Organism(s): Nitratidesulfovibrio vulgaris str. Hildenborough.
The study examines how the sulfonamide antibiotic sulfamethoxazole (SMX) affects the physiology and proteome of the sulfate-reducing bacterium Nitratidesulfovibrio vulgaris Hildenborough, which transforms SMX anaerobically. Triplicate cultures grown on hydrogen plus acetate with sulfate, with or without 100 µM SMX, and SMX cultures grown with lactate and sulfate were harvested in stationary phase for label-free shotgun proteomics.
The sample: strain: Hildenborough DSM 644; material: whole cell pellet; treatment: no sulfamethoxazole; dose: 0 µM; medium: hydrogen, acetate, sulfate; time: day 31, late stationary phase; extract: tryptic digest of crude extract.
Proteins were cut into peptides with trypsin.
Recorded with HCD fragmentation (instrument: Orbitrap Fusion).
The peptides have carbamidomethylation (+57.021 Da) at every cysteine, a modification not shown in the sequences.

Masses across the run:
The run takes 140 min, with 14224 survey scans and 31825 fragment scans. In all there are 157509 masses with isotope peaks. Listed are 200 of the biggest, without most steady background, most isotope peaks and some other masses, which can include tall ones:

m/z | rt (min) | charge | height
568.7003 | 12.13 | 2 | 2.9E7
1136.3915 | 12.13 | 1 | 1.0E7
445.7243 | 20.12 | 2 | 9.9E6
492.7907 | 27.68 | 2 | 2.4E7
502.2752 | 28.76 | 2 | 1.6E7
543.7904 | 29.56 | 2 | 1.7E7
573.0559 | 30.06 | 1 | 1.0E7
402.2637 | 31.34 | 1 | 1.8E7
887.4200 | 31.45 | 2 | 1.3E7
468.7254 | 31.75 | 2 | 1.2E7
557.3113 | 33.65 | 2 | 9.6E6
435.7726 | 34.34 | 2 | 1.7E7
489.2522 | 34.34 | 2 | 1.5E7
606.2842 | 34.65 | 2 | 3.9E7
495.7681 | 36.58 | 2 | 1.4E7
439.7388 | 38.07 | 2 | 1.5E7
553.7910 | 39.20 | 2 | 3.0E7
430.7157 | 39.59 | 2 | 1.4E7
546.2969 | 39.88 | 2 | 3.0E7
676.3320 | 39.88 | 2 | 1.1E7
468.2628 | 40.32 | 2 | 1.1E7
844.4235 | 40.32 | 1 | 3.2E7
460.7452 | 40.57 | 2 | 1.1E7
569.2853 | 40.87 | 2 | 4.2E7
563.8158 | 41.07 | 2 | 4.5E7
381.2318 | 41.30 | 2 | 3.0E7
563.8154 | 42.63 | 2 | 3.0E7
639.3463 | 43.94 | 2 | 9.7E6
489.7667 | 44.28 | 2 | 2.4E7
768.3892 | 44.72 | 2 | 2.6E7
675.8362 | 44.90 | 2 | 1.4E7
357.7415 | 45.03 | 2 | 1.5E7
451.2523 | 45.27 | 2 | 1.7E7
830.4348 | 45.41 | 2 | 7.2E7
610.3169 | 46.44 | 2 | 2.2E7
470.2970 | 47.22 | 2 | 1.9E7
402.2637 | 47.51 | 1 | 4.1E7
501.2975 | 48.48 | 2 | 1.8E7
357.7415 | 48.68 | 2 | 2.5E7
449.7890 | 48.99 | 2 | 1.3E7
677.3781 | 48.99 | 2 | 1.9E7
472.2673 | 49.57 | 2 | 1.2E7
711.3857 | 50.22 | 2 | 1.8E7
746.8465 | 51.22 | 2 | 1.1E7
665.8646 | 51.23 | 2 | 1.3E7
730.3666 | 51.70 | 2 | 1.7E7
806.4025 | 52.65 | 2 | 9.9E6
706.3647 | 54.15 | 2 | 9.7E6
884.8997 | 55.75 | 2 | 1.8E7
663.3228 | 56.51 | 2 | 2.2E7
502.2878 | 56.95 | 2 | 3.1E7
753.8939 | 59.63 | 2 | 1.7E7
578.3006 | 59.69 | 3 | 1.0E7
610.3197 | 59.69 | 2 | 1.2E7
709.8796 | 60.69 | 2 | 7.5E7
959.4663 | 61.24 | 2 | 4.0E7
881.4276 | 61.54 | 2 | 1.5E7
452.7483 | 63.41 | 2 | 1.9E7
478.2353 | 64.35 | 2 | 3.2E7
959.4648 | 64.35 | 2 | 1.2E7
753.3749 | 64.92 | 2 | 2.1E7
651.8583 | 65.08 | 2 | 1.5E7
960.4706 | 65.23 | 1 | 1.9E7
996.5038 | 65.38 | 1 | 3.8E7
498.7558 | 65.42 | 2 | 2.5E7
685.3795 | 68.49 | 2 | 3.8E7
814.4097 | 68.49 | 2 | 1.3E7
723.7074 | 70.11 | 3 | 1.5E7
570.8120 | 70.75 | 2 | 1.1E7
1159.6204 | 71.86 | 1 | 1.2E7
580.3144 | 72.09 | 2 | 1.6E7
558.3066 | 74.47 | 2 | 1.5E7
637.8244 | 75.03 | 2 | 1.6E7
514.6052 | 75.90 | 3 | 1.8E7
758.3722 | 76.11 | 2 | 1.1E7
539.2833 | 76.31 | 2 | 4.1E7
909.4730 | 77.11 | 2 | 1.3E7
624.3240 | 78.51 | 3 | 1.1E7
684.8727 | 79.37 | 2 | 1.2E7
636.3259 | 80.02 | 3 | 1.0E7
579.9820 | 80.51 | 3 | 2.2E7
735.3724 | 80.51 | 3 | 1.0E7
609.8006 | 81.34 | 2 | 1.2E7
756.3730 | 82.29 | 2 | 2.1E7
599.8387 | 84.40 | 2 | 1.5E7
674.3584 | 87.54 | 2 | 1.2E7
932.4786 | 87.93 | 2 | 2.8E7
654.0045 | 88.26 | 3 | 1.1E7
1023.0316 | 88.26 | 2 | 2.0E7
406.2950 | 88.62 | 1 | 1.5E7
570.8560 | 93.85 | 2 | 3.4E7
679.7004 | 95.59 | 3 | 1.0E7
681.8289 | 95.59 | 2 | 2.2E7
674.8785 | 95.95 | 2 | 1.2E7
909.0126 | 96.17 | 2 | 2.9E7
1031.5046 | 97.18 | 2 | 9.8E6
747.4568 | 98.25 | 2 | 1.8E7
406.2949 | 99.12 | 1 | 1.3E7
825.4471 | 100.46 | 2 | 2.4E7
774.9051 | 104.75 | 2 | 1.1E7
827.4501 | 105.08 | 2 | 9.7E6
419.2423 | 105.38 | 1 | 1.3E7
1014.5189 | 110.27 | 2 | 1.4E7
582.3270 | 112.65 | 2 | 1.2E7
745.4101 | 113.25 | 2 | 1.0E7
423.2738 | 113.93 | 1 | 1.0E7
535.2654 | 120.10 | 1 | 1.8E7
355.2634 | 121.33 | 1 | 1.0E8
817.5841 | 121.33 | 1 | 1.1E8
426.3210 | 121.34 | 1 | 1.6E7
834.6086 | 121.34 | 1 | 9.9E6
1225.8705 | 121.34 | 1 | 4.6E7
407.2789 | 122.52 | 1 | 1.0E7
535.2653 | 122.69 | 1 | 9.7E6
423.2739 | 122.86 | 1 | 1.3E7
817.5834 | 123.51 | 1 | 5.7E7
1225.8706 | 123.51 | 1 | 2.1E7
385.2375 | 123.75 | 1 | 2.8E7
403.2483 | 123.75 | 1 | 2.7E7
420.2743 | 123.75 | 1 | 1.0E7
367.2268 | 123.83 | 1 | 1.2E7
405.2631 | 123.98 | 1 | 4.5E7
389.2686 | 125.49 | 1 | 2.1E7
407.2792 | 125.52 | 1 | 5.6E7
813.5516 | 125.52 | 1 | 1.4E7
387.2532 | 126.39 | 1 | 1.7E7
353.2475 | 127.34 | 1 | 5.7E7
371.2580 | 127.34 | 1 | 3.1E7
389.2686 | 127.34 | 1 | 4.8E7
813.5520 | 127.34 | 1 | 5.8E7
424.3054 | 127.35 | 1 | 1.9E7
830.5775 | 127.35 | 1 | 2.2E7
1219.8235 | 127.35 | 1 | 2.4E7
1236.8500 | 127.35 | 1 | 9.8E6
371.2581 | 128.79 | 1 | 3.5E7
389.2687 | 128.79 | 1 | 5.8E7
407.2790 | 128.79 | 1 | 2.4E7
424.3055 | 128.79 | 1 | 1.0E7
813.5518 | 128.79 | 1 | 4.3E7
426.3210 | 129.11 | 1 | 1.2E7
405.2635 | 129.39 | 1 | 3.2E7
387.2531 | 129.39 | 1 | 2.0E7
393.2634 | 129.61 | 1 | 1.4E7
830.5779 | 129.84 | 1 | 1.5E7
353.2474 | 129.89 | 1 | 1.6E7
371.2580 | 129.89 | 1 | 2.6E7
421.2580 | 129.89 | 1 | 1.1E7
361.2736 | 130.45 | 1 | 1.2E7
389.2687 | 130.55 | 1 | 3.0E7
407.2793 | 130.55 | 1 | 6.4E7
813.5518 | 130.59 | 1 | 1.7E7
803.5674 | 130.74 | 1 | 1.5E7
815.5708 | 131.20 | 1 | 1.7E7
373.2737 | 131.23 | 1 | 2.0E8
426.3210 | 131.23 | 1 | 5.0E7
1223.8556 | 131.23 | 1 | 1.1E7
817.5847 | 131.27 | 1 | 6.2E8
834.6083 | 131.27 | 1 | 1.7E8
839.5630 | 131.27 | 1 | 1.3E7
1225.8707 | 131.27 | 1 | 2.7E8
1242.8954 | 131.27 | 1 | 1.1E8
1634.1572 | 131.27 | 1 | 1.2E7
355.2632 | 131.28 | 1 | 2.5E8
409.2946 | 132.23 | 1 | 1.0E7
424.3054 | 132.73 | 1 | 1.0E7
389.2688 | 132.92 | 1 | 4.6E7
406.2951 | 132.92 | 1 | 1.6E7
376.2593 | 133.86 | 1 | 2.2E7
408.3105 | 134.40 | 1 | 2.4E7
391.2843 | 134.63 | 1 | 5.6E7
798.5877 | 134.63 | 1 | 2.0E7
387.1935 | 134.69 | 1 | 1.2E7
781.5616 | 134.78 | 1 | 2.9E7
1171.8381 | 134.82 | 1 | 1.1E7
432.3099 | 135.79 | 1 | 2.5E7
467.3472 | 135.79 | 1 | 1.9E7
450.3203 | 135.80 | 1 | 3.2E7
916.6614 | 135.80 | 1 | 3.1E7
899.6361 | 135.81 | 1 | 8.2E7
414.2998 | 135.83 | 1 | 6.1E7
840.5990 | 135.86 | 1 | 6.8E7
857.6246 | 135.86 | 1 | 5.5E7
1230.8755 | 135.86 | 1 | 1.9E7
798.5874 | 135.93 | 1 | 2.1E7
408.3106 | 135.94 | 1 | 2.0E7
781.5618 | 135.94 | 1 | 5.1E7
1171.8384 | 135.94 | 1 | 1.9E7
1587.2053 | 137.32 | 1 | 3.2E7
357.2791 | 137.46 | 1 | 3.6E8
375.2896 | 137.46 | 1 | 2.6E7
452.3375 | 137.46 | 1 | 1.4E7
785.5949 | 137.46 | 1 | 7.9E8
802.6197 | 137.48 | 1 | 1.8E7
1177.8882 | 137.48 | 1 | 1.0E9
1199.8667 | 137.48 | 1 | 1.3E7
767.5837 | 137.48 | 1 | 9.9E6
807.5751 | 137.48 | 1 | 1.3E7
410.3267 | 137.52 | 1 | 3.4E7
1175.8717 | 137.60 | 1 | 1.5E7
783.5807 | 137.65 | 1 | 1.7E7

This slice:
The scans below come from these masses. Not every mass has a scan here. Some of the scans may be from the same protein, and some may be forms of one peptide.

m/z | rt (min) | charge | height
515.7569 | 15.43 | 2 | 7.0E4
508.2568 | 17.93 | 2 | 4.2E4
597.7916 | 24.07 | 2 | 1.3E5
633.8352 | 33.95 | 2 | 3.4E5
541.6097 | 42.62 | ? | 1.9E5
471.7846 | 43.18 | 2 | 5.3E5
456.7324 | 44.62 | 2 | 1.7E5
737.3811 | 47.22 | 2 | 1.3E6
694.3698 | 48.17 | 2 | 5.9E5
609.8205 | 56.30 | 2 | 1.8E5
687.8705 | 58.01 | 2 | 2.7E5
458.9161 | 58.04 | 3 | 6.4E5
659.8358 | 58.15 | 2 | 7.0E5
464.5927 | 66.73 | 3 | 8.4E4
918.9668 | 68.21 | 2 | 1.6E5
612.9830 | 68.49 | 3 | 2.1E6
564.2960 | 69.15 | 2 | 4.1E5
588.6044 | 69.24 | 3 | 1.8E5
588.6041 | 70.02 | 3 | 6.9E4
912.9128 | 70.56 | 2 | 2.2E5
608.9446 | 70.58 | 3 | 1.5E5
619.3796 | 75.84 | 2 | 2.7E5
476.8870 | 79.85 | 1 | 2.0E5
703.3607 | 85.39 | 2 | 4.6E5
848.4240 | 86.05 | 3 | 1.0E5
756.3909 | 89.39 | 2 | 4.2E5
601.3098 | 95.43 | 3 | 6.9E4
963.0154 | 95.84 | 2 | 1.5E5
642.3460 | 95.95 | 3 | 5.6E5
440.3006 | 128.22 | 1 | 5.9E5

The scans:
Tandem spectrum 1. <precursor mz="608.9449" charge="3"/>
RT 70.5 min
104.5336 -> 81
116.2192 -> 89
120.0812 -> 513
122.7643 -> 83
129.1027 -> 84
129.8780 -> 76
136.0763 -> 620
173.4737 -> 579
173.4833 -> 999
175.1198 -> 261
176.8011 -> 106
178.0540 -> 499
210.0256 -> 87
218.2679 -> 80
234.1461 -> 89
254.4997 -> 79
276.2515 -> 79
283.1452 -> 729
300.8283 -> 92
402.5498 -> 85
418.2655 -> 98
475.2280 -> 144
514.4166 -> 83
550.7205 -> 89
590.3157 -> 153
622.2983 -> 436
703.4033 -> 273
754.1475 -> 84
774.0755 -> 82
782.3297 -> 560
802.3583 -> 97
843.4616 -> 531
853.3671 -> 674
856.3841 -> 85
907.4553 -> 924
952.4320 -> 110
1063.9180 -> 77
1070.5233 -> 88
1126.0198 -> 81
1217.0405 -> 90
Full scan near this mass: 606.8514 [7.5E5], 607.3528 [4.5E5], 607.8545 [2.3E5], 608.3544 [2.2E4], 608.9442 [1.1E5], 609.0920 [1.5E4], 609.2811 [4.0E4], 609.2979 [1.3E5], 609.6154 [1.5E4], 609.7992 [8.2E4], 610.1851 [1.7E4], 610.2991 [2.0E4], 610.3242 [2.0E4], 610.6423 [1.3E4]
Assignment: TNSDIAAEAVACFNADR
Confidence: highly likely, 90%
Interpreted peaks: imm. F = 120.0812, y1 = 175.1198, y4 = 475.2280, y5 = 622.2983, y6 = 782.3297, b8 = 802.3583, y7 = 853.3671, y8 = 952.4320

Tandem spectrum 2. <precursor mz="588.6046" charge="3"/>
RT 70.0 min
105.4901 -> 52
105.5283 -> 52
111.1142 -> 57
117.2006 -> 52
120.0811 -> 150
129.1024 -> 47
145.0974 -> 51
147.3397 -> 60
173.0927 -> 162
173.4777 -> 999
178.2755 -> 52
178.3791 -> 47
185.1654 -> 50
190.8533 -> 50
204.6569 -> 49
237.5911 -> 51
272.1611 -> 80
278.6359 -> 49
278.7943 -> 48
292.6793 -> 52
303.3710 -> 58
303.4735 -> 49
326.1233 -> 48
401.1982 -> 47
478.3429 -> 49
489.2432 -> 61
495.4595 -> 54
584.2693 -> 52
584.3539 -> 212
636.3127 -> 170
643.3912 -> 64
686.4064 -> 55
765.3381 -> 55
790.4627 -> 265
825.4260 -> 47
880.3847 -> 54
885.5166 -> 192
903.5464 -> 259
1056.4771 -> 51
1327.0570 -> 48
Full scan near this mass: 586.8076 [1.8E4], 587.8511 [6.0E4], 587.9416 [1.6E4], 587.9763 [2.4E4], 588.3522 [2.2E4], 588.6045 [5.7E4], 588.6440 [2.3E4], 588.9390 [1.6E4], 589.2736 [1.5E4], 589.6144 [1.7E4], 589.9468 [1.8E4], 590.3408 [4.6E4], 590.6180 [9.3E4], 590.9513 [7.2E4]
Assignment: ALEHGFTQDEFENAR
Confidence: highly likely, 90%
Interpreted peaks: imm. F = 120.0811, y4 = 489.2432, y5 = 636.3127, y6 = 765.3381, y7 = 880.3847

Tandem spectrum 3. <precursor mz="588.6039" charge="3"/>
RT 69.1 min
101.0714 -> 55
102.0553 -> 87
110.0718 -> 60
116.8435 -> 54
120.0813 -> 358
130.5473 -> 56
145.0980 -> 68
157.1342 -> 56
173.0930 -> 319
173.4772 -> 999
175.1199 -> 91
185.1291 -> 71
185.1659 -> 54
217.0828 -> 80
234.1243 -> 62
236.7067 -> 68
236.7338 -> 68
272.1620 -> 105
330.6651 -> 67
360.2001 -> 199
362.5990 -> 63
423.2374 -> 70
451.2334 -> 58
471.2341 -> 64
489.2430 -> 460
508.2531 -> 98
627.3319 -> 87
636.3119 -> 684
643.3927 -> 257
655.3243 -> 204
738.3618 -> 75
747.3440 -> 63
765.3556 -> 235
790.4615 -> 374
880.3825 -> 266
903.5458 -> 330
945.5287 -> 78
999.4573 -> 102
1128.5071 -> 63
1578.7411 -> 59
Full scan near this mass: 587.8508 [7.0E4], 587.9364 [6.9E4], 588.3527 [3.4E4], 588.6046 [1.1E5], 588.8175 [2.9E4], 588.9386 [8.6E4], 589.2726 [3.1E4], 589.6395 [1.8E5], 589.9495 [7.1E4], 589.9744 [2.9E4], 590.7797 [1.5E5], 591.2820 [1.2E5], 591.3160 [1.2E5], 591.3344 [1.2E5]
The same precursor as scan 2. Recurring here: scan 2's y4, y5, y6 and y7.
Assignment: ALEHGFTQDEFENAR
Confidence: almost certain, 99%
Interpreted peaks: imm. Q = 101.0714, imm. E = 102.0553, imm. H = 110.0718, imm. F = 120.0813, a2 = 157.1342, y1 = 175.1199, b2 = 185.1291, y3 = 360.2001, a4 = 423.2374, b4 = 451.2334, y4-H2O = 471.2341, y4 = 489.2430, b5 = 508.2531, a6 = 627.3319, y5 = 636.3119, b6 = 655.3243, b7-H2O = 738.3618, y6-H2O = 747.3440, y6 = 765.3556, y7 = 880.3825, b9 = 999.4573, b10 = 1128.5071
Probably co-isolated: TAVIFINQIR (2+), giving b2 = 173.0930, b3 = 272.1620, y5 = 643.3927, y6 = 790.4615, y7 = 903.5458

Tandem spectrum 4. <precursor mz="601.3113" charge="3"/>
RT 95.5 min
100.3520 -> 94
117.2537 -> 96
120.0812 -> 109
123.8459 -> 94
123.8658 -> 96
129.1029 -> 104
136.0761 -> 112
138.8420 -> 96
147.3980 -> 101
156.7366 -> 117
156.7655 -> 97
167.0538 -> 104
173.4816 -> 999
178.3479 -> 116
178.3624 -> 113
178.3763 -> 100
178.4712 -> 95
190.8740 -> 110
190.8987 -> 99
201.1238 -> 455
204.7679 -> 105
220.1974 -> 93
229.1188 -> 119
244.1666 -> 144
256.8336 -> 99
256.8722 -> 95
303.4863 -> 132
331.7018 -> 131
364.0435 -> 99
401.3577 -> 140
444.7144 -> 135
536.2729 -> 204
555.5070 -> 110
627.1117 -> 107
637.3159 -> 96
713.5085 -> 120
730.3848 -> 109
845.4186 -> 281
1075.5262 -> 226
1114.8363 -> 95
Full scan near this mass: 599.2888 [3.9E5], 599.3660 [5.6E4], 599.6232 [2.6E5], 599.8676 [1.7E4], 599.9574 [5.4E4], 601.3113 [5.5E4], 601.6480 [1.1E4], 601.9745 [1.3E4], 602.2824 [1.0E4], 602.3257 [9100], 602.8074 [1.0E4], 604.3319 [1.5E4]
Assignment: LDNGLTLHMAVTPYEK
Confidence: highly likely, 90%
Interpreted peaks: y1-H2O = 129.1029, imm. Y = 136.0761, a2 = 201.1238, b2 = 229.1188, y4 = 536.2729, y5 = 637.3159, y13 2+ = 730.3848, y9 = 1075.5262

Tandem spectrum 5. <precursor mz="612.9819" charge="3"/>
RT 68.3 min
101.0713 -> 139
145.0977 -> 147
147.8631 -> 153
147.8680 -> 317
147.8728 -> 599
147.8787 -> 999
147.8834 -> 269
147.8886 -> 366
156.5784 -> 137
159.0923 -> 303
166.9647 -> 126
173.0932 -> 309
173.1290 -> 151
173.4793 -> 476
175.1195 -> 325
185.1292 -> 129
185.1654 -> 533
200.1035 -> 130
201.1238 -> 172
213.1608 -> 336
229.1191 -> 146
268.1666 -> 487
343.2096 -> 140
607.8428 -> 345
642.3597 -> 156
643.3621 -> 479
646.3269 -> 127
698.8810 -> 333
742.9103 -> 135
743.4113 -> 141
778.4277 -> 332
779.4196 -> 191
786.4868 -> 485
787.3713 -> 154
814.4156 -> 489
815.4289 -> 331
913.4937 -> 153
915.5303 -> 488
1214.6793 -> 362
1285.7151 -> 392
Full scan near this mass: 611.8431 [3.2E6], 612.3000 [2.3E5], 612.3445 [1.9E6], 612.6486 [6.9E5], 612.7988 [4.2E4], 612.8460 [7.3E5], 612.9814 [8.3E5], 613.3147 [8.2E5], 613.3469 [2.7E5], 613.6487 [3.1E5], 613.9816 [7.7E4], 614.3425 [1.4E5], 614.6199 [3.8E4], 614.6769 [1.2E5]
Assignment: LVEAWAESTAHAVEAPR
Confidence: highly likely, 90%
Interpreted peaks: imm. W = 159.0923, y1 = 175.1195, a2 = 185.1654, b2 = 213.1608, y3 = 343.2096, y6 = 642.3597, y7 = 779.4196

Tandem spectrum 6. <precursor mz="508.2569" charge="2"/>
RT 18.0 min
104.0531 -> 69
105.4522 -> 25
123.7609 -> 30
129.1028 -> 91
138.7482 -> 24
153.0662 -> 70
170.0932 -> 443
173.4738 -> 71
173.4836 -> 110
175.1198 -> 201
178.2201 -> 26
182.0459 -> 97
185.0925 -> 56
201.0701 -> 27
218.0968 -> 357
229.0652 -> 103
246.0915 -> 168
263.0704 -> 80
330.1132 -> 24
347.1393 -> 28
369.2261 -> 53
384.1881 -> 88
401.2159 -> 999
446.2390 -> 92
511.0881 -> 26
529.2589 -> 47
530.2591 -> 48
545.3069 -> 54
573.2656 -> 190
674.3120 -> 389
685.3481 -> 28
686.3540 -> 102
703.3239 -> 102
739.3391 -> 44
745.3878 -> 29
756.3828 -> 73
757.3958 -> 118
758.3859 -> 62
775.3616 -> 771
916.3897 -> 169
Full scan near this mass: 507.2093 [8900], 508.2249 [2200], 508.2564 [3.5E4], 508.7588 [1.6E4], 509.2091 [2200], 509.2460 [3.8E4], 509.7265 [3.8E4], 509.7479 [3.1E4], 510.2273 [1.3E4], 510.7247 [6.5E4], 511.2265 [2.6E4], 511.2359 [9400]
Assignment: not identified

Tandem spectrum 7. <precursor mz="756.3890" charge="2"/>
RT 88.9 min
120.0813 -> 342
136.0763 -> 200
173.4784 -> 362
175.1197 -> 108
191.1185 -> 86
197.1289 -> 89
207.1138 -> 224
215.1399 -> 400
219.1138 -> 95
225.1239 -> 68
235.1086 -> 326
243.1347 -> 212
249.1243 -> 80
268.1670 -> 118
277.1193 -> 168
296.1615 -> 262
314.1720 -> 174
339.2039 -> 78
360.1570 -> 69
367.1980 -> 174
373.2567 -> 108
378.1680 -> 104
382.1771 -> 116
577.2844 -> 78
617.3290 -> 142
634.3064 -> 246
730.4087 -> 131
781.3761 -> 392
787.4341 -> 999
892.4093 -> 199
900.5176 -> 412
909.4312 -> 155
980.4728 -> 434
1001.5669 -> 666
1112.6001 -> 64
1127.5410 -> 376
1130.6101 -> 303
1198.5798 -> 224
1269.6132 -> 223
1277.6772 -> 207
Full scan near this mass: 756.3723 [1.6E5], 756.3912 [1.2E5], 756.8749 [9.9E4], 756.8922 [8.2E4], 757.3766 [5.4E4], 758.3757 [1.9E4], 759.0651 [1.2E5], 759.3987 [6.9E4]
Assignment: YAFETIGLEDVVR
Confidence: almost certain, 99%
Interpreted peaks: imm. F = 120.0813, imm. Y = 136.0763, y1 = 175.1197, internal AF-CO = 191.1185, internal TI-H2O = 197.1289, a2 = 207.1138, internal TI = 215.1399, internal AF = 219.1138, b2 = 235.1086, internal FE-CO = 249.1243, internal FE = 277.1193, internal FET-H2O = 360.1570, y3 = 373.2567, internal FET = 378.1680, b3 = 382.1771, y5 = 617.3290, y6 = 730.4087, y7 = 787.4341, y8 = 900.5176, y9 = 1001.5669, y10-H2O = 1112.6001, y10 = 1130.6101, y11 = 1277.6772
Probably co-isolated: ELAAFAQFGSDLDK (2+), giving b2 = 243.1347, b3 = 314.1720, y5 = 577.2844, y6 = 634.3064, y7 = 781.3761, y8 = 909.4312, y9 = 980.4728, y10 = 1127.5410, y11 = 1198.5798, y12 = 1269.6132

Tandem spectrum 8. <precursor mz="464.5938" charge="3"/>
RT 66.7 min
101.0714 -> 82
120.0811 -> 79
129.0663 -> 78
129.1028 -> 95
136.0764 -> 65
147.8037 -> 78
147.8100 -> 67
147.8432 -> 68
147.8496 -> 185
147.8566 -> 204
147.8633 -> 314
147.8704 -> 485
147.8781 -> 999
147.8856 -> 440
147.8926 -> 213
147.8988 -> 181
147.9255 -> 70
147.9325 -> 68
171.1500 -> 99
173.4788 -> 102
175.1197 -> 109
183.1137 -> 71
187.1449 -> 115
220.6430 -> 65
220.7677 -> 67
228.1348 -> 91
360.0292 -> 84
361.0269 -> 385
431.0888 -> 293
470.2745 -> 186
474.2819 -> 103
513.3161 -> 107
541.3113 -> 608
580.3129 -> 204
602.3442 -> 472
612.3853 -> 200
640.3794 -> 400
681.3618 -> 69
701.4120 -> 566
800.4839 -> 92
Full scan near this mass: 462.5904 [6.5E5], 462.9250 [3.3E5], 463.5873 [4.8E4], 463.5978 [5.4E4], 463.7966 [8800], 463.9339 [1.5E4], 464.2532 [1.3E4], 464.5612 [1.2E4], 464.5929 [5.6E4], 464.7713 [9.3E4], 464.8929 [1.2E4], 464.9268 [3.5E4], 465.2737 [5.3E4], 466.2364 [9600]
Assignment: RLAEAVATSAFQK
Confidence: highly likely, 90%
Interpreted peaks: imm. Q = 101.0714, imm. F = 120.0811, y1-H2O = 129.1028, b4 = 470.2745, a5 = 513.3161, b5 = 541.3113, y5 = 580.3129, a6 = 612.3853, b6 = 640.3794, y6 = 681.3618

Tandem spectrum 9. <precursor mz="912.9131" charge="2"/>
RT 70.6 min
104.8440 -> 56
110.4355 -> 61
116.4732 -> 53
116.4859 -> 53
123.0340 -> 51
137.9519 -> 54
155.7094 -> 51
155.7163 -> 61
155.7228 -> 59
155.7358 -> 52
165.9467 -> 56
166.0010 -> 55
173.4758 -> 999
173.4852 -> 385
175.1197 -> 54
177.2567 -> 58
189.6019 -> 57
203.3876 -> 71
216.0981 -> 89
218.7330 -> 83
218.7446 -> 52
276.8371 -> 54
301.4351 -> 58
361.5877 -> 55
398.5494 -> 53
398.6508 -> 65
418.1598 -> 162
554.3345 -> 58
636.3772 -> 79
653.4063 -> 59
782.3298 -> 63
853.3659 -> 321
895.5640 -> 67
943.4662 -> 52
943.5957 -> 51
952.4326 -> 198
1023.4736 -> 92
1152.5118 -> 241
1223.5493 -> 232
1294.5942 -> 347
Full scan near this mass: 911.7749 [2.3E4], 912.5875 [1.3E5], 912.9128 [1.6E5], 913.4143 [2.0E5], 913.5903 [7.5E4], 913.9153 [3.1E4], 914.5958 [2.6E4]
Same neutral mass as scan 1, at another charge and at about the same time. Shared peaks include scan 1's y1, y6, y7 and y8.
Assignment: TNSDIAAEAVACFNADR
Confidence: almost certain, 99%
Interpreted peaks: y1 = 175.1197, b2 = 216.0981, b4 = 418.1598, y6 = 782.3298, y7 = 853.3659, y8 = 952.4326, y9 = 1023.4736, y10 = 1152.5118, y11 = 1223.5493, y12 = 1294.5942

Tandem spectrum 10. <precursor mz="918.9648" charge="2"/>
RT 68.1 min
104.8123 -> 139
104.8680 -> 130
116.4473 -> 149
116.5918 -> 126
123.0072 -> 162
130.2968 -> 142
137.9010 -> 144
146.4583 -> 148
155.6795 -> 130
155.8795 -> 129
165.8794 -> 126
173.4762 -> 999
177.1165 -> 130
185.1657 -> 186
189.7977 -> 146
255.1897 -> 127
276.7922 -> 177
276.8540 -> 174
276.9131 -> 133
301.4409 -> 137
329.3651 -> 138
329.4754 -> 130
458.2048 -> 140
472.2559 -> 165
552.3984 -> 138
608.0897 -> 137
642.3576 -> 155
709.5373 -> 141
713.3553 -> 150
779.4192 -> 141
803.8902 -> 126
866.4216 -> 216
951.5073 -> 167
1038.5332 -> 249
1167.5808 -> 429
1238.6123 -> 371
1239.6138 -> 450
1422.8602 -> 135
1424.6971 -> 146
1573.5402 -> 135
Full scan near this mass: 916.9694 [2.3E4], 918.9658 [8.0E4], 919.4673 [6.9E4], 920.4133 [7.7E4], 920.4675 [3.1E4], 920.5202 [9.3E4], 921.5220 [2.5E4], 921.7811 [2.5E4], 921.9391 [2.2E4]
Assignment: LVEAWAESTAHAVEAPR
Confidence: almost certain, 99%
Interpreted peaks: a2 = 185.1657, internal EAWA = 458.2048, y4 = 472.2559, y6 = 642.3576, y7 = 779.4192, y15-H2O 2+ = 803.8902, y9 = 951.5073, y10 = 1038.5332, y11 = 1167.5808, y12 = 1238.6123, y12 13C = 1239.6138, y13 = 1424.6971

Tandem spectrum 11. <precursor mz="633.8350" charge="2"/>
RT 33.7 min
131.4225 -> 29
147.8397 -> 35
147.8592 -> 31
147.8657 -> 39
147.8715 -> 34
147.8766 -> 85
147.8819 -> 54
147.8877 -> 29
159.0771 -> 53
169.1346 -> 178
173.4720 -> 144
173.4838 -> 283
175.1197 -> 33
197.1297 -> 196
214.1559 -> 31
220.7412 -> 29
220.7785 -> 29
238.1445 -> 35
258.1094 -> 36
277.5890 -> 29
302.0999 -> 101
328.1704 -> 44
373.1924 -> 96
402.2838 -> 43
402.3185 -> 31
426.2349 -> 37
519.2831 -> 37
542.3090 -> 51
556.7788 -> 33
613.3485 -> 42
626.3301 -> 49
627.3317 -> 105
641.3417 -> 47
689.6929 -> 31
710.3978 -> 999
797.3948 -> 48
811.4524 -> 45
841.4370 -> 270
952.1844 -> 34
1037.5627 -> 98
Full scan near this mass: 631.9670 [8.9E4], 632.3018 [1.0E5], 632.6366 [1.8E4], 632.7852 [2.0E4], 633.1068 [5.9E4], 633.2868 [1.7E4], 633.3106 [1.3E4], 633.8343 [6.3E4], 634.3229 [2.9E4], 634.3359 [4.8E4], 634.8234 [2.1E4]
Assignment: TGAPVMPAPGNVR
Confidence: almost certain, 99%
Interpreted peaks: b2 = 159.0771, internal PV-CO = 169.1346, y1 = 175.1197, internal PV = 197.1297, internal PVM = 328.1704, b5 = 426.2349, y10 2+ = 519.2831, y5 = 542.3090, y6 = 613.3485, y7 = 710.3978, y8 = 841.4370, y10 = 1037.5627

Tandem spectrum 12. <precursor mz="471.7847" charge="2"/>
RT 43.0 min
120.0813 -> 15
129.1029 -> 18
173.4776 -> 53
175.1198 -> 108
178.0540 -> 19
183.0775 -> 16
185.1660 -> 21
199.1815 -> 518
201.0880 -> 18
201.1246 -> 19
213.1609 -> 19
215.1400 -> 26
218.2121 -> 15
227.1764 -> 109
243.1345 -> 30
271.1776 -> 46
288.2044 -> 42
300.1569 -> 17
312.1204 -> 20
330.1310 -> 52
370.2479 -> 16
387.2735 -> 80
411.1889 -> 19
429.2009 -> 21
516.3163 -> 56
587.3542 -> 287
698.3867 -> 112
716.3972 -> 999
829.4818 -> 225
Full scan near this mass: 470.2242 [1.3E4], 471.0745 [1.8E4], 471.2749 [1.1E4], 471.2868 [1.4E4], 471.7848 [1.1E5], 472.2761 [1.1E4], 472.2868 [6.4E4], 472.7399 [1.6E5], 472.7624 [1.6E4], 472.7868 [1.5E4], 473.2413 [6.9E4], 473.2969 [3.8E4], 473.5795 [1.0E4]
Assignment: IIEAEVLR
Confidence: almost certain, 99%
Interpreted peaks: y1 = 175.1198, internal EA-H2O = 183.0775, internal VL-CO = 185.1660, a2 = 199.1815, internal EA = 201.0880, internal VL = 213.1609, internal IE-CO = 215.1400, b2 = 227.1764, internal IE = 243.1345, y2-NH3 = 271.1776, y2 = 288.2044, internal AEV = 300.1569, internal EAE-H2O = 312.1204, internal EAE = 330.1310, y3-NH3 = 370.2479, y3 = 387.2735, internal EAEV = 429.2009, y4 = 516.3163, y5 = 587.3542, y6-H2O = 698.3867, y6 = 716.3972, y7 = 829.4818

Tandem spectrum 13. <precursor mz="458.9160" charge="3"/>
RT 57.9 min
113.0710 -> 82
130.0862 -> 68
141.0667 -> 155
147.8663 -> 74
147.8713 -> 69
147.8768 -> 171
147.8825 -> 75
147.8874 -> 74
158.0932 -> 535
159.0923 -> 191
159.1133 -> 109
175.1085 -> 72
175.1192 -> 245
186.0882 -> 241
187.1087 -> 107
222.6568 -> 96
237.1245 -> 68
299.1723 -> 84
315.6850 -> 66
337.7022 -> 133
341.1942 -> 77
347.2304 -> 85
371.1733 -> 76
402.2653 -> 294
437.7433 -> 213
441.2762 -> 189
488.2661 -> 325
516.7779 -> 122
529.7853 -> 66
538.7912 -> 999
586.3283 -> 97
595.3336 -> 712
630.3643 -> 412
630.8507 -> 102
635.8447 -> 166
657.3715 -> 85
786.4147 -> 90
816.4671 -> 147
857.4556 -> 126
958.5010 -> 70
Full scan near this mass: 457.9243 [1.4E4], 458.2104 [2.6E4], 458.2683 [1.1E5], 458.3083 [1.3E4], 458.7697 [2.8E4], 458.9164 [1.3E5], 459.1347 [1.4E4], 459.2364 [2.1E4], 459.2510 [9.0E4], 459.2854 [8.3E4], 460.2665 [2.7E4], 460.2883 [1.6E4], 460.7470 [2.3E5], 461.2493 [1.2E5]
Assignment: NALTTAETELRR
Confidence: almost certain, 99%
Interpreted peaks: a2 = 158.0932, y1 = 175.1192, b2 = 186.0882, y3 2+ = 222.6568, b3 = 299.1723, y5 2+ = 337.7022, y7 2+ = 437.7433, y8 2+ = 488.2661, y9-H2O 2+ = 529.7853, y9 2+ = 538.7912, y10-H2O 2+ = 586.3283, y10 2+ = 595.3336, y11 2+ = 630.8507, y5-NH3 = 657.3715, y6-NH3 = 786.4147, y7-NH3 = 857.4556, y8-NH3 = 958.5010

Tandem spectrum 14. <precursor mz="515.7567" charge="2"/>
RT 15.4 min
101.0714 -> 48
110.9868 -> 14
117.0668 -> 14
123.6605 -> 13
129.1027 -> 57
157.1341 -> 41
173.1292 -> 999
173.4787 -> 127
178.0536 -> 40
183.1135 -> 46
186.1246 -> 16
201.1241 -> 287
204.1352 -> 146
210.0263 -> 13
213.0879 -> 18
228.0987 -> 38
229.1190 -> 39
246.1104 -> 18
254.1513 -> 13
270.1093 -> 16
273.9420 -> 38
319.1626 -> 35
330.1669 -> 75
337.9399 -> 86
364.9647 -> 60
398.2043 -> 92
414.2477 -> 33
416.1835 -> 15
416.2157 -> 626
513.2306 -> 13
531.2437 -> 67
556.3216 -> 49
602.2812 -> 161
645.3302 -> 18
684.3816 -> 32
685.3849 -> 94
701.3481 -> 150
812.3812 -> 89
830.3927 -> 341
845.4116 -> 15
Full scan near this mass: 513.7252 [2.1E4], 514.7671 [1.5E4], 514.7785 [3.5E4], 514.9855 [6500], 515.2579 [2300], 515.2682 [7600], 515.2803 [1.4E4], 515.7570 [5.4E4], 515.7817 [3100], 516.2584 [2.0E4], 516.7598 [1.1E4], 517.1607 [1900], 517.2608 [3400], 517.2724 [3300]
Assignment: TVEVADPDGK
Confidence: almost certain, 99%
Interpreted peaks: y1-H2O = 129.1027, a2 = 173.1292, b2-H2O = 183.1135, y2-H2O = 186.1246, b2 = 201.1241, y2 = 204.1352, internal DP = 213.0879, internal VE = 229.1190, internal PDG = 270.1093, y3 = 319.1626, b3 = 330.1669, y4-H2O = 398.2043, y4 = 416.2157, y5-H2O = 513.2306, y5 = 531.2437, y6 = 602.2812, y7 = 701.3481, y8-H2O = 812.3812, y8 = 830.3927

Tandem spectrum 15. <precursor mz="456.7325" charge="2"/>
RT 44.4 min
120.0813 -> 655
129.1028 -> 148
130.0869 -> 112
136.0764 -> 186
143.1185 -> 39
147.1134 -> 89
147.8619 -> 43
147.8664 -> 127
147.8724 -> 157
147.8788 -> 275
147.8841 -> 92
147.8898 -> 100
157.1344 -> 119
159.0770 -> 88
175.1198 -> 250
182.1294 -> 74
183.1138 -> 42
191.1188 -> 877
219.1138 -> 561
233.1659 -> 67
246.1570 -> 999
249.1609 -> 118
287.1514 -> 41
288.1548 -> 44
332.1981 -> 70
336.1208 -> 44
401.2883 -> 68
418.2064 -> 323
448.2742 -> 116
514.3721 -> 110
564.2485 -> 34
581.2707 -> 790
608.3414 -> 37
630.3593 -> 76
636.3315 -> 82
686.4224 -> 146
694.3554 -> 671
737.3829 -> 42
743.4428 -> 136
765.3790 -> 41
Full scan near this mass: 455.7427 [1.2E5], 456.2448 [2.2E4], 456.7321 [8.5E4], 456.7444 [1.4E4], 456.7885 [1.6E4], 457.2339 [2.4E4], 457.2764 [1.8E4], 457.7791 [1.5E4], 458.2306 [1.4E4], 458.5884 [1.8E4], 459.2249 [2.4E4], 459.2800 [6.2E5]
Assignment: AFLYGDAR
Confidence: almost certain, 99%
Interpreted peaks: imm. F = 120.0813, imm. Y = 136.0764, y1 = 175.1198, a2 = 191.1188, b2 = 219.1138, y2 = 246.1570, b3 = 332.1981, internal YGD = 336.1208, y4 = 418.2064, y5-NH3 = 564.2485, y5 = 581.2707, y6 = 694.3554

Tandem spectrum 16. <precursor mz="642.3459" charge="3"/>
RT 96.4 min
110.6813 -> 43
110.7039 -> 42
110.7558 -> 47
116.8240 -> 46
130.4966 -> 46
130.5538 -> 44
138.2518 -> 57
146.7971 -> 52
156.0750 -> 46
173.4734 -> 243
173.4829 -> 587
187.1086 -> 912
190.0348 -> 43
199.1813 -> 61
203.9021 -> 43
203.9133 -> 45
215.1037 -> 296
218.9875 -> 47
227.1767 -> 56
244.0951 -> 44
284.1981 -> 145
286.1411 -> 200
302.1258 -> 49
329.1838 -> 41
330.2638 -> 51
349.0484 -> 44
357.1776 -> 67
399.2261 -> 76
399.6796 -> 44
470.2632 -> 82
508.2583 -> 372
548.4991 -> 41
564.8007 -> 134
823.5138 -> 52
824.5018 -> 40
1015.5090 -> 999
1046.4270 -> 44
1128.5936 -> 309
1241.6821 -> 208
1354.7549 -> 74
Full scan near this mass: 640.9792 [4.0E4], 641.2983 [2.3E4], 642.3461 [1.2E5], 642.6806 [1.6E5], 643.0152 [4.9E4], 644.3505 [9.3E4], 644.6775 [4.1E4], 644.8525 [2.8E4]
Assignment: DVADGLLILPEEVEKER
Confidence: highly likely, 90%
Interpreted peaks: a2 = 187.1086, internal LL-CO = 199.1813, b2 = 215.1037, internal LL = 227.1767, internal ADG = 244.0951, internal GLL = 284.1981, b3 = 286.1411, internal ADGL = 357.1776, internal DGLL = 399.2261, y8 2+ = 508.2583, y9 2+ = 564.8007, y8 = 1015.5090, y9 = 1128.5936, y10 = 1241.6821, y11 = 1354.7549

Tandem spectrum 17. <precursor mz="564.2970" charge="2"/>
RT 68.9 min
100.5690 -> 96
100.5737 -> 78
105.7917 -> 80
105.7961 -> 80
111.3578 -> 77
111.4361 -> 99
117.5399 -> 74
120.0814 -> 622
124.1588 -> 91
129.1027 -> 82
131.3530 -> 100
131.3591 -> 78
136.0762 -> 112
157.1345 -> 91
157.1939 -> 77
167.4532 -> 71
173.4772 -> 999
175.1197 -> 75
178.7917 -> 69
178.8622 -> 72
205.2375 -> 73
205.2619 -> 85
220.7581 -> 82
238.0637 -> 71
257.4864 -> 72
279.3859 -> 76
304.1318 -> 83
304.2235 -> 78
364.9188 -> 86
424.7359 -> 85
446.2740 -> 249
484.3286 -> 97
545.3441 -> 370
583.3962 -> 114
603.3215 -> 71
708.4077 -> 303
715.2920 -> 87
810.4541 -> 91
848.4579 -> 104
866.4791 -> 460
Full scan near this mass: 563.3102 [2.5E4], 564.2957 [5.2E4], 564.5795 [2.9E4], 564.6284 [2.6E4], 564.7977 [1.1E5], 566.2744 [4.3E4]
Assignment: GGFGTYVASIR
Confidence: almost certain, 99%
Interpreted peaks: imm. F = 120.0814, imm. Y = 136.0762, y1 = 175.1197, y8-H2O 2+ = 424.7359, y4 = 446.2740, y5 = 545.3441, y6 = 708.4077, y8 = 866.4791

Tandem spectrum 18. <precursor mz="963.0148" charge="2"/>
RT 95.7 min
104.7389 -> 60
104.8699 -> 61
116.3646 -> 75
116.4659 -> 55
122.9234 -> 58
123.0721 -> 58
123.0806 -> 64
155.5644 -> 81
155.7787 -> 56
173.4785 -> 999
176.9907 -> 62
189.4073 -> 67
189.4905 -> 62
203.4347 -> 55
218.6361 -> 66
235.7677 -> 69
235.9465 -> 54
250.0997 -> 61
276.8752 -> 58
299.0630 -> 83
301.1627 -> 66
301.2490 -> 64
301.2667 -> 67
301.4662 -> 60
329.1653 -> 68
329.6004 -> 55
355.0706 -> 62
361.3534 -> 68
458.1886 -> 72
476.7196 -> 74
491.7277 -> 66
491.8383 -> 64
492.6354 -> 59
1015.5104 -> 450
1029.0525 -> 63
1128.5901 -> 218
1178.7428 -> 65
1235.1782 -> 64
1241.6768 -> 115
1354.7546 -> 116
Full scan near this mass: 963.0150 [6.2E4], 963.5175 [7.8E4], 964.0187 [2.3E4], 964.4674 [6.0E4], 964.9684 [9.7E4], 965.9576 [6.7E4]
Same neutral mass as scan 16, in a different charge state. The peaks in common include that scan's y8, y9, y10 and y11.
Assignment: DVADGLLILPEEVEKER
Confidence: highly likely, 90%
Interpreted peaks: b5 = 458.1886, y8 = 1015.5104, y9 = 1128.5901, y10 = 1241.6768, y11 = 1354.7546

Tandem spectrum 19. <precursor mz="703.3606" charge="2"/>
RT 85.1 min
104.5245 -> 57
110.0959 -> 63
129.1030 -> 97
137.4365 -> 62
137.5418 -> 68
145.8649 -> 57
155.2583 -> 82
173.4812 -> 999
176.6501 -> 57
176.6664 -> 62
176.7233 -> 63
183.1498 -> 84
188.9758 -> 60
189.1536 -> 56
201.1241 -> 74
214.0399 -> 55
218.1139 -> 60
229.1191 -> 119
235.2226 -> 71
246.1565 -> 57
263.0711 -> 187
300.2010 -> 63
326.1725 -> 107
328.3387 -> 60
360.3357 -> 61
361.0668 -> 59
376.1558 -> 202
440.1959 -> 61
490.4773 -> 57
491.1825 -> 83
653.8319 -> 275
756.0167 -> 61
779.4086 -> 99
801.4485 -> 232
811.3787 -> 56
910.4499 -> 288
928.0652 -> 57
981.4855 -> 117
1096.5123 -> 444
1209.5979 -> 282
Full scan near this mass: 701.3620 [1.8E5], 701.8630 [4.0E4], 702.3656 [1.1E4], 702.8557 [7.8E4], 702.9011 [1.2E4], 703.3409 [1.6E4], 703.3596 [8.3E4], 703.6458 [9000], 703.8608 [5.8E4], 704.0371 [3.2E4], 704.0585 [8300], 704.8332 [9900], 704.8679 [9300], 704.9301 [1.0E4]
Assignment: VPLDAMSDFALAR
Confidence: almost certain, 99%
Interpreted peaks: y2 = 246.1565, internal PLD = 326.1725, y12 2+ = 653.8319, y7 = 779.4086, y8 = 910.4499, y9 = 981.4855, y10 = 1096.5123, y11 = 1209.5979

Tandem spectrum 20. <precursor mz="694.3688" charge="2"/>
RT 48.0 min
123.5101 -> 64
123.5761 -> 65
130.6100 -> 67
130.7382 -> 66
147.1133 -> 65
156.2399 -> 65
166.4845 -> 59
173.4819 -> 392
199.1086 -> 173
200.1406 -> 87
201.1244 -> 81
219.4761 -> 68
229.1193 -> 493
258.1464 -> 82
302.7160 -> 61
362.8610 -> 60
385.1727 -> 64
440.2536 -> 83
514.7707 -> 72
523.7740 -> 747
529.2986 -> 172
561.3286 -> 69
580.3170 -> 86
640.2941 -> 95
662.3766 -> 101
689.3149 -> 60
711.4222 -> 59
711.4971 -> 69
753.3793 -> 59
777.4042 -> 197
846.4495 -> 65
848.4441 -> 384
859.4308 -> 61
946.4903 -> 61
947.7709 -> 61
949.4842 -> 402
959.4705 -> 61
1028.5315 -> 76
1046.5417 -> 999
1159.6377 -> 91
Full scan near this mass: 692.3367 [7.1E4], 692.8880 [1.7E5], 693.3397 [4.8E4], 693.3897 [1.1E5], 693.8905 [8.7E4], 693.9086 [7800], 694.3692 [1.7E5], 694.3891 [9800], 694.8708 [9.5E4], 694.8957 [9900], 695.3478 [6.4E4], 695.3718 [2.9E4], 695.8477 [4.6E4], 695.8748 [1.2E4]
Assignment: LDLPTADTATIEK
Confidence: almost certain, 99%
Interpreted peaks: y1 = 147.1133, internal PT = 199.1086, a2 = 201.1244, b2 = 229.1193, y2-H2O = 258.1464, internal PTAD = 385.1727, y10-H2O 2+ = 514.7707, y10 2+ = 523.7740, y5 = 561.3286, y11 2+ = 580.3170, y6 = 662.3766, y7 = 777.4042, y8 = 848.4441, y9 = 949.4842, y10-H2O = 1028.5315, y10 = 1046.5417, y11 = 1159.6377

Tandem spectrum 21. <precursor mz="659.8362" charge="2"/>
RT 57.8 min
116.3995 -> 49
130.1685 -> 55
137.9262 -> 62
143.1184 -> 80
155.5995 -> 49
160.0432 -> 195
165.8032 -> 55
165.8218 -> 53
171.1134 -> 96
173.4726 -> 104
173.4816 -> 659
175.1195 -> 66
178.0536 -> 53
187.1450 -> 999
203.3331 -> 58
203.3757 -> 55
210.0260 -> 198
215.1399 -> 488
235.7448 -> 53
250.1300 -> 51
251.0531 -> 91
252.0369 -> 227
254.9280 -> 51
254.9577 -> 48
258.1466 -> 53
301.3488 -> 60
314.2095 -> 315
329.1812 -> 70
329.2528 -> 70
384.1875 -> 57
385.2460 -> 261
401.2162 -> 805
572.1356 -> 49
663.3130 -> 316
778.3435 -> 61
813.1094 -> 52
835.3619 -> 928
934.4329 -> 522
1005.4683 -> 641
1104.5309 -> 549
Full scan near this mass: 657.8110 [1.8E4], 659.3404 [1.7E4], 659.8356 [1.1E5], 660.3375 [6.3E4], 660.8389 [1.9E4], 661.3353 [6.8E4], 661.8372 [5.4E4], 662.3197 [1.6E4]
Assignment: TIVAVGDFDPER
Confidence: almost certain, 99%
Interpreted peaks: internal VA-CO = 143.1184, internal VA = 171.1134, y1 = 175.1195, a2 = 187.1450, b2 = 215.1399, b3 = 314.2095, y3-NH3 = 384.1875, b4 = 385.2460, y3 = 401.2162, y5 = 663.3130, y6 = 778.3435, y7 = 835.3619, y8 = 934.4329, y9 = 1005.4683, y10 = 1104.5309

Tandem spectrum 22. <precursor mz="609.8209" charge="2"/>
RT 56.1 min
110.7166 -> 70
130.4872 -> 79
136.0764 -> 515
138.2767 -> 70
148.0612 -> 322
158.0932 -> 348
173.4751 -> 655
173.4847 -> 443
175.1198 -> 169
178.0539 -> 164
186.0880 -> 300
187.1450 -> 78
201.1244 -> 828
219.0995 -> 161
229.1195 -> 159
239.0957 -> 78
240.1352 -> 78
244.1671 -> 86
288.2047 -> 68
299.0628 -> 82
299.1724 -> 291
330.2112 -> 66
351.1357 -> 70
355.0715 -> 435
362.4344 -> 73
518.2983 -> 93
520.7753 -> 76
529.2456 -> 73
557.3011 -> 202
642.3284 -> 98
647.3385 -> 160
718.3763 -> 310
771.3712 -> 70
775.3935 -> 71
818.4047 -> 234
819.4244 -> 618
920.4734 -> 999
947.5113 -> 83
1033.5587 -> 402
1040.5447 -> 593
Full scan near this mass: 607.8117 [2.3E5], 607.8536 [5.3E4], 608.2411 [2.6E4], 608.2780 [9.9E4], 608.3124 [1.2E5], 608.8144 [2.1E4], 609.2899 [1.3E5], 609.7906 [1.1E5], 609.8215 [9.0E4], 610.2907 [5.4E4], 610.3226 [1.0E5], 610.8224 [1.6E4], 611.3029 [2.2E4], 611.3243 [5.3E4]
Relative to scan 13, this peptide measures about 156.10 Da lighter. Shared peaks include that scan's b2, b3 and y1.
Assignment: NALTTAETELR
Confidence: almost certain, 99%
Interpreted peaks: a2 = 158.0932, y1 = 175.1198, b2 = 186.0880, y2 = 288.2047, b3 = 299.1724, y4 = 518.2983, y5 = 647.3385, y6 = 718.3763, y7 = 819.4244, y8 = 920.4734, y9 = 1033.5587

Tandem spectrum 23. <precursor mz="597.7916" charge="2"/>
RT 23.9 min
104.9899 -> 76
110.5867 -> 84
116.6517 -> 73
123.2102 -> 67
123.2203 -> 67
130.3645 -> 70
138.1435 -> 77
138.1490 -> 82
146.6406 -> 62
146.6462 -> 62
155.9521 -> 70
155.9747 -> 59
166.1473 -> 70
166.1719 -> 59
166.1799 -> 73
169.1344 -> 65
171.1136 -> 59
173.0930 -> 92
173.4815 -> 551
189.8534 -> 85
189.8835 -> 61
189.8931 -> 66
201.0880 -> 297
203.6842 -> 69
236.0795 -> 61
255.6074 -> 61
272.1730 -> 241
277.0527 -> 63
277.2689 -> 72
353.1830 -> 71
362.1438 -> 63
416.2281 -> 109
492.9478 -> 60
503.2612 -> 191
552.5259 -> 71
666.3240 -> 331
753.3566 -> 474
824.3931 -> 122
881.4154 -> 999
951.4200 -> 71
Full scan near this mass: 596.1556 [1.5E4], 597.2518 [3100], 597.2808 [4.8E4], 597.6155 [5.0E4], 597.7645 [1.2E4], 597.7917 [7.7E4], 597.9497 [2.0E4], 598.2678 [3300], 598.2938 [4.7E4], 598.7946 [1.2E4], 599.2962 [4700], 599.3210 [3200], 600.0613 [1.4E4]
Assignment: EAIGASYSPSGR
Confidence: almost certain, 99%
Interpreted peaks: internal IG = 171.1136, a2 = 173.0930, b2 = 201.0880, b4-H2O = 353.1830, y4 = 416.2281, y5 = 503.2612, y6 = 666.3240, y7 = 753.3566, y8 = 824.3931, y9 = 881.4154

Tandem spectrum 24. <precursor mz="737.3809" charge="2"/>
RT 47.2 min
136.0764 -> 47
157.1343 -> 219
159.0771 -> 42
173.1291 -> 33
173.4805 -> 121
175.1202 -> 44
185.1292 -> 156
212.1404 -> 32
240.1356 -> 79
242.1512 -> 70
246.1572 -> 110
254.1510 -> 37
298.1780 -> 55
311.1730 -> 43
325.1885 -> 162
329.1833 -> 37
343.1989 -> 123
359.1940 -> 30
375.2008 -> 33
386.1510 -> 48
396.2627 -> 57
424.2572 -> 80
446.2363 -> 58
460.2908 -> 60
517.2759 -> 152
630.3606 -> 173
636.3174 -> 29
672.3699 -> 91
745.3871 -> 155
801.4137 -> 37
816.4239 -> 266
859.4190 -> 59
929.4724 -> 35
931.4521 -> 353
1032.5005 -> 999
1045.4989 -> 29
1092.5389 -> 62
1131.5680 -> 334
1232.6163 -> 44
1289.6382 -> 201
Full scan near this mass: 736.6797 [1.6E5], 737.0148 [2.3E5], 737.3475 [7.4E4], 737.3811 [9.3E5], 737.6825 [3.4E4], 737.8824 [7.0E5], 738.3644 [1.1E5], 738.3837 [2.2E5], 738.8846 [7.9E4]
Assignment: ALGTVTDADIAAEAR
Confidence: almost certain, 99%
Interpreted peaks: a2 = 157.1343, y1 = 175.1202, b2 = 185.1292, b3 = 242.1512, y2 = 246.1572, b4-H2O = 325.1885, b4 = 343.1989, internal GTVT = 359.1940, y3 = 375.2008, b5-H2O = 424.2572, y4 = 446.2363, y5 = 517.2759, y6 = 630.3606, y13-H2O 2+ = 636.3174, y7 = 745.3871, y8 = 816.4239, y9 = 931.4521, y10 = 1032.5005, y11 = 1131.5680, y12 = 1232.6163, y13 = 1289.6382
Probably co-isolated: GTTEQTPCQIYQEPDLATR (3+), giving b2 = 159.0771, y4 = 460.2908, y6 = 672.3699, y7 = 801.4137, y8 = 929.4724, y9 = 1092.5389

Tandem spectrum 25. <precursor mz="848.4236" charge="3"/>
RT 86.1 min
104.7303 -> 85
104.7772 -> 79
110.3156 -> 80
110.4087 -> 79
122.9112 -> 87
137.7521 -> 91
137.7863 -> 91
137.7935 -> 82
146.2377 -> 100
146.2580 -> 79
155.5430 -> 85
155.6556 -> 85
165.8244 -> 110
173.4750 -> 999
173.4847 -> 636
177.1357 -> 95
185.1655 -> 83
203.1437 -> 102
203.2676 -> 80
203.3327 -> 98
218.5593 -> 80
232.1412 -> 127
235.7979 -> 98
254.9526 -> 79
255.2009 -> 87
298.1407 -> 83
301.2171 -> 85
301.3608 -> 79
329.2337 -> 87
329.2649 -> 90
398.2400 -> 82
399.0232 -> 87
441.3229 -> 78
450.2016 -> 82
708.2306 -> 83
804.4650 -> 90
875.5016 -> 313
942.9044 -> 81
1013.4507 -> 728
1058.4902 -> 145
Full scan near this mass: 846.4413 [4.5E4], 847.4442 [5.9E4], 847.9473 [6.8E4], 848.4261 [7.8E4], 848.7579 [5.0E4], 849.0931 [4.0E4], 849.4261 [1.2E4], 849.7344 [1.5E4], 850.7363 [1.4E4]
Assignment: APSAPPALVAPAESTAVPYGWYDGR
Confidence: about even, 60%
Interpreted peaks: y2 = 232.1412, internal PAE = 298.1407, b9 = 804.4650, b10 = 875.5016, y8 = 1013.4507

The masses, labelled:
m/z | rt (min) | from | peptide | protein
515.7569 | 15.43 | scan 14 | TVEVADPDGK | Peptidase, M16 family, putative (Q729H2)
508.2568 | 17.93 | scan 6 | unknown | -
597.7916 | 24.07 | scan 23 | EAIGASYSPSGR | Peptidase, M16 family, putative (Q729H2)
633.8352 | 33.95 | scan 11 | TGAPVMPAPGNVR | Peptidase, M16 family, putative (Q729H2)
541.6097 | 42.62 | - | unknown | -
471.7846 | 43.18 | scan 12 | IIEAEVLR | Peptidase, M16 family, putative (Q729H2)
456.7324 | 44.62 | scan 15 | AFLYGDAR | Peptidase, M16 family, putative (Q729H2)
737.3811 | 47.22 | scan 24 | ALGTVTDADIAAEAR | Peptidase, M16 family, putative (Q729H2)
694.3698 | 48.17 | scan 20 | LDLPTADTATIEK | Peptidase, M16 family, putative (Q729H2)
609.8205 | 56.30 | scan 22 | NALTTAETELR | Peptidase, M16 family, putative (Q729H2)
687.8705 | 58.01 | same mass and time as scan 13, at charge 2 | NALTTAETELRR | Peptidase, M16 family, putative (Q729H2)
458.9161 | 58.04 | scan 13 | NALTTAETELRR | Peptidase, M16 family, putative (Q729H2)
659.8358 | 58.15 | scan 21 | TIVAVGDFDPER | Peptidase, M16 family, putative (Q729H2)
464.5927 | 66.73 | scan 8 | RLAEAVATSAFQK | Peptidase, M16 family, putative (Q729H2)
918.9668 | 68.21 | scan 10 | LVEAWAESTAHAVEAPR | Peptidase, M16 family, putative (Q729H2)
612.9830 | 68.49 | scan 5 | LVEAWAESTAHAVEAPR | Peptidase, M16 family, putative (Q729H2)
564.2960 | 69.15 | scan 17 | GGFGTYVASIR | Peptidase, M16 family, putative (Q729H2)
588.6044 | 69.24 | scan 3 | ALEHGFTQDEFENAR | Peptidase, M16 family, putative (Q729H2)
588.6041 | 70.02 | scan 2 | ALEHGFTQDEFENAR | Peptidase, M16 family, putative (Q729H2)
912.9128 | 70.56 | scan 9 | TNSDIAAEAVACFNADR | Peptidase, M16 family, putative (Q729H2)
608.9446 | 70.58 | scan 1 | TNSDIAAEAVACFNADR | Peptidase, M16 family, putative (Q729H2)
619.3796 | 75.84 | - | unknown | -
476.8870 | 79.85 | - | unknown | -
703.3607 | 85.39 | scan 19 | VPLDAMSDFALAR | Peptidase, M16 family, putative (Q729H2)
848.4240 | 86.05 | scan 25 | APSAPPALVAPAESTAVPYGWYDGR (uncertain) | Peptidase, M16 family, putative (Q729H2), if the peptide is right
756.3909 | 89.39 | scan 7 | YAFETIGLEDVVR | Peptidase, M16 family, putative (Q729H2)
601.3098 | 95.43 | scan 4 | LDNGLTLHMAVTPYEK | Peptidase, M16 family, putative (Q729H2)
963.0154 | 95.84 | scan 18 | DVADGLLILPEEVEKER | Peptidase, M16 family, putative (Q729H2)
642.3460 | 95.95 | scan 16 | DVADGLLILPEEVEKER | Peptidase, M16 family, putative (Q729H2)
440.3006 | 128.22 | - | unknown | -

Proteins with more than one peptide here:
- Scans 1, 2, 3, 4, 5, 7, 8, 9, 10, 11, 12, 13, 14, 15, 16, 17, 18, 19, 20, 21, 22, 23 and 24: 19 peptides of Peptidase, M16 family, putative (DVU_2379, Q729H2). These scans cover residues 165-177, 184-200, 231-243, 291-303, 342-354, 397-423, 441-457, 511-527, 565-580, 704-711, 724-736, 743-754, 789-798, 838-849, 857-867, 921-928 and 942-956 of its 1005 residues. Scan 25 may belong here too.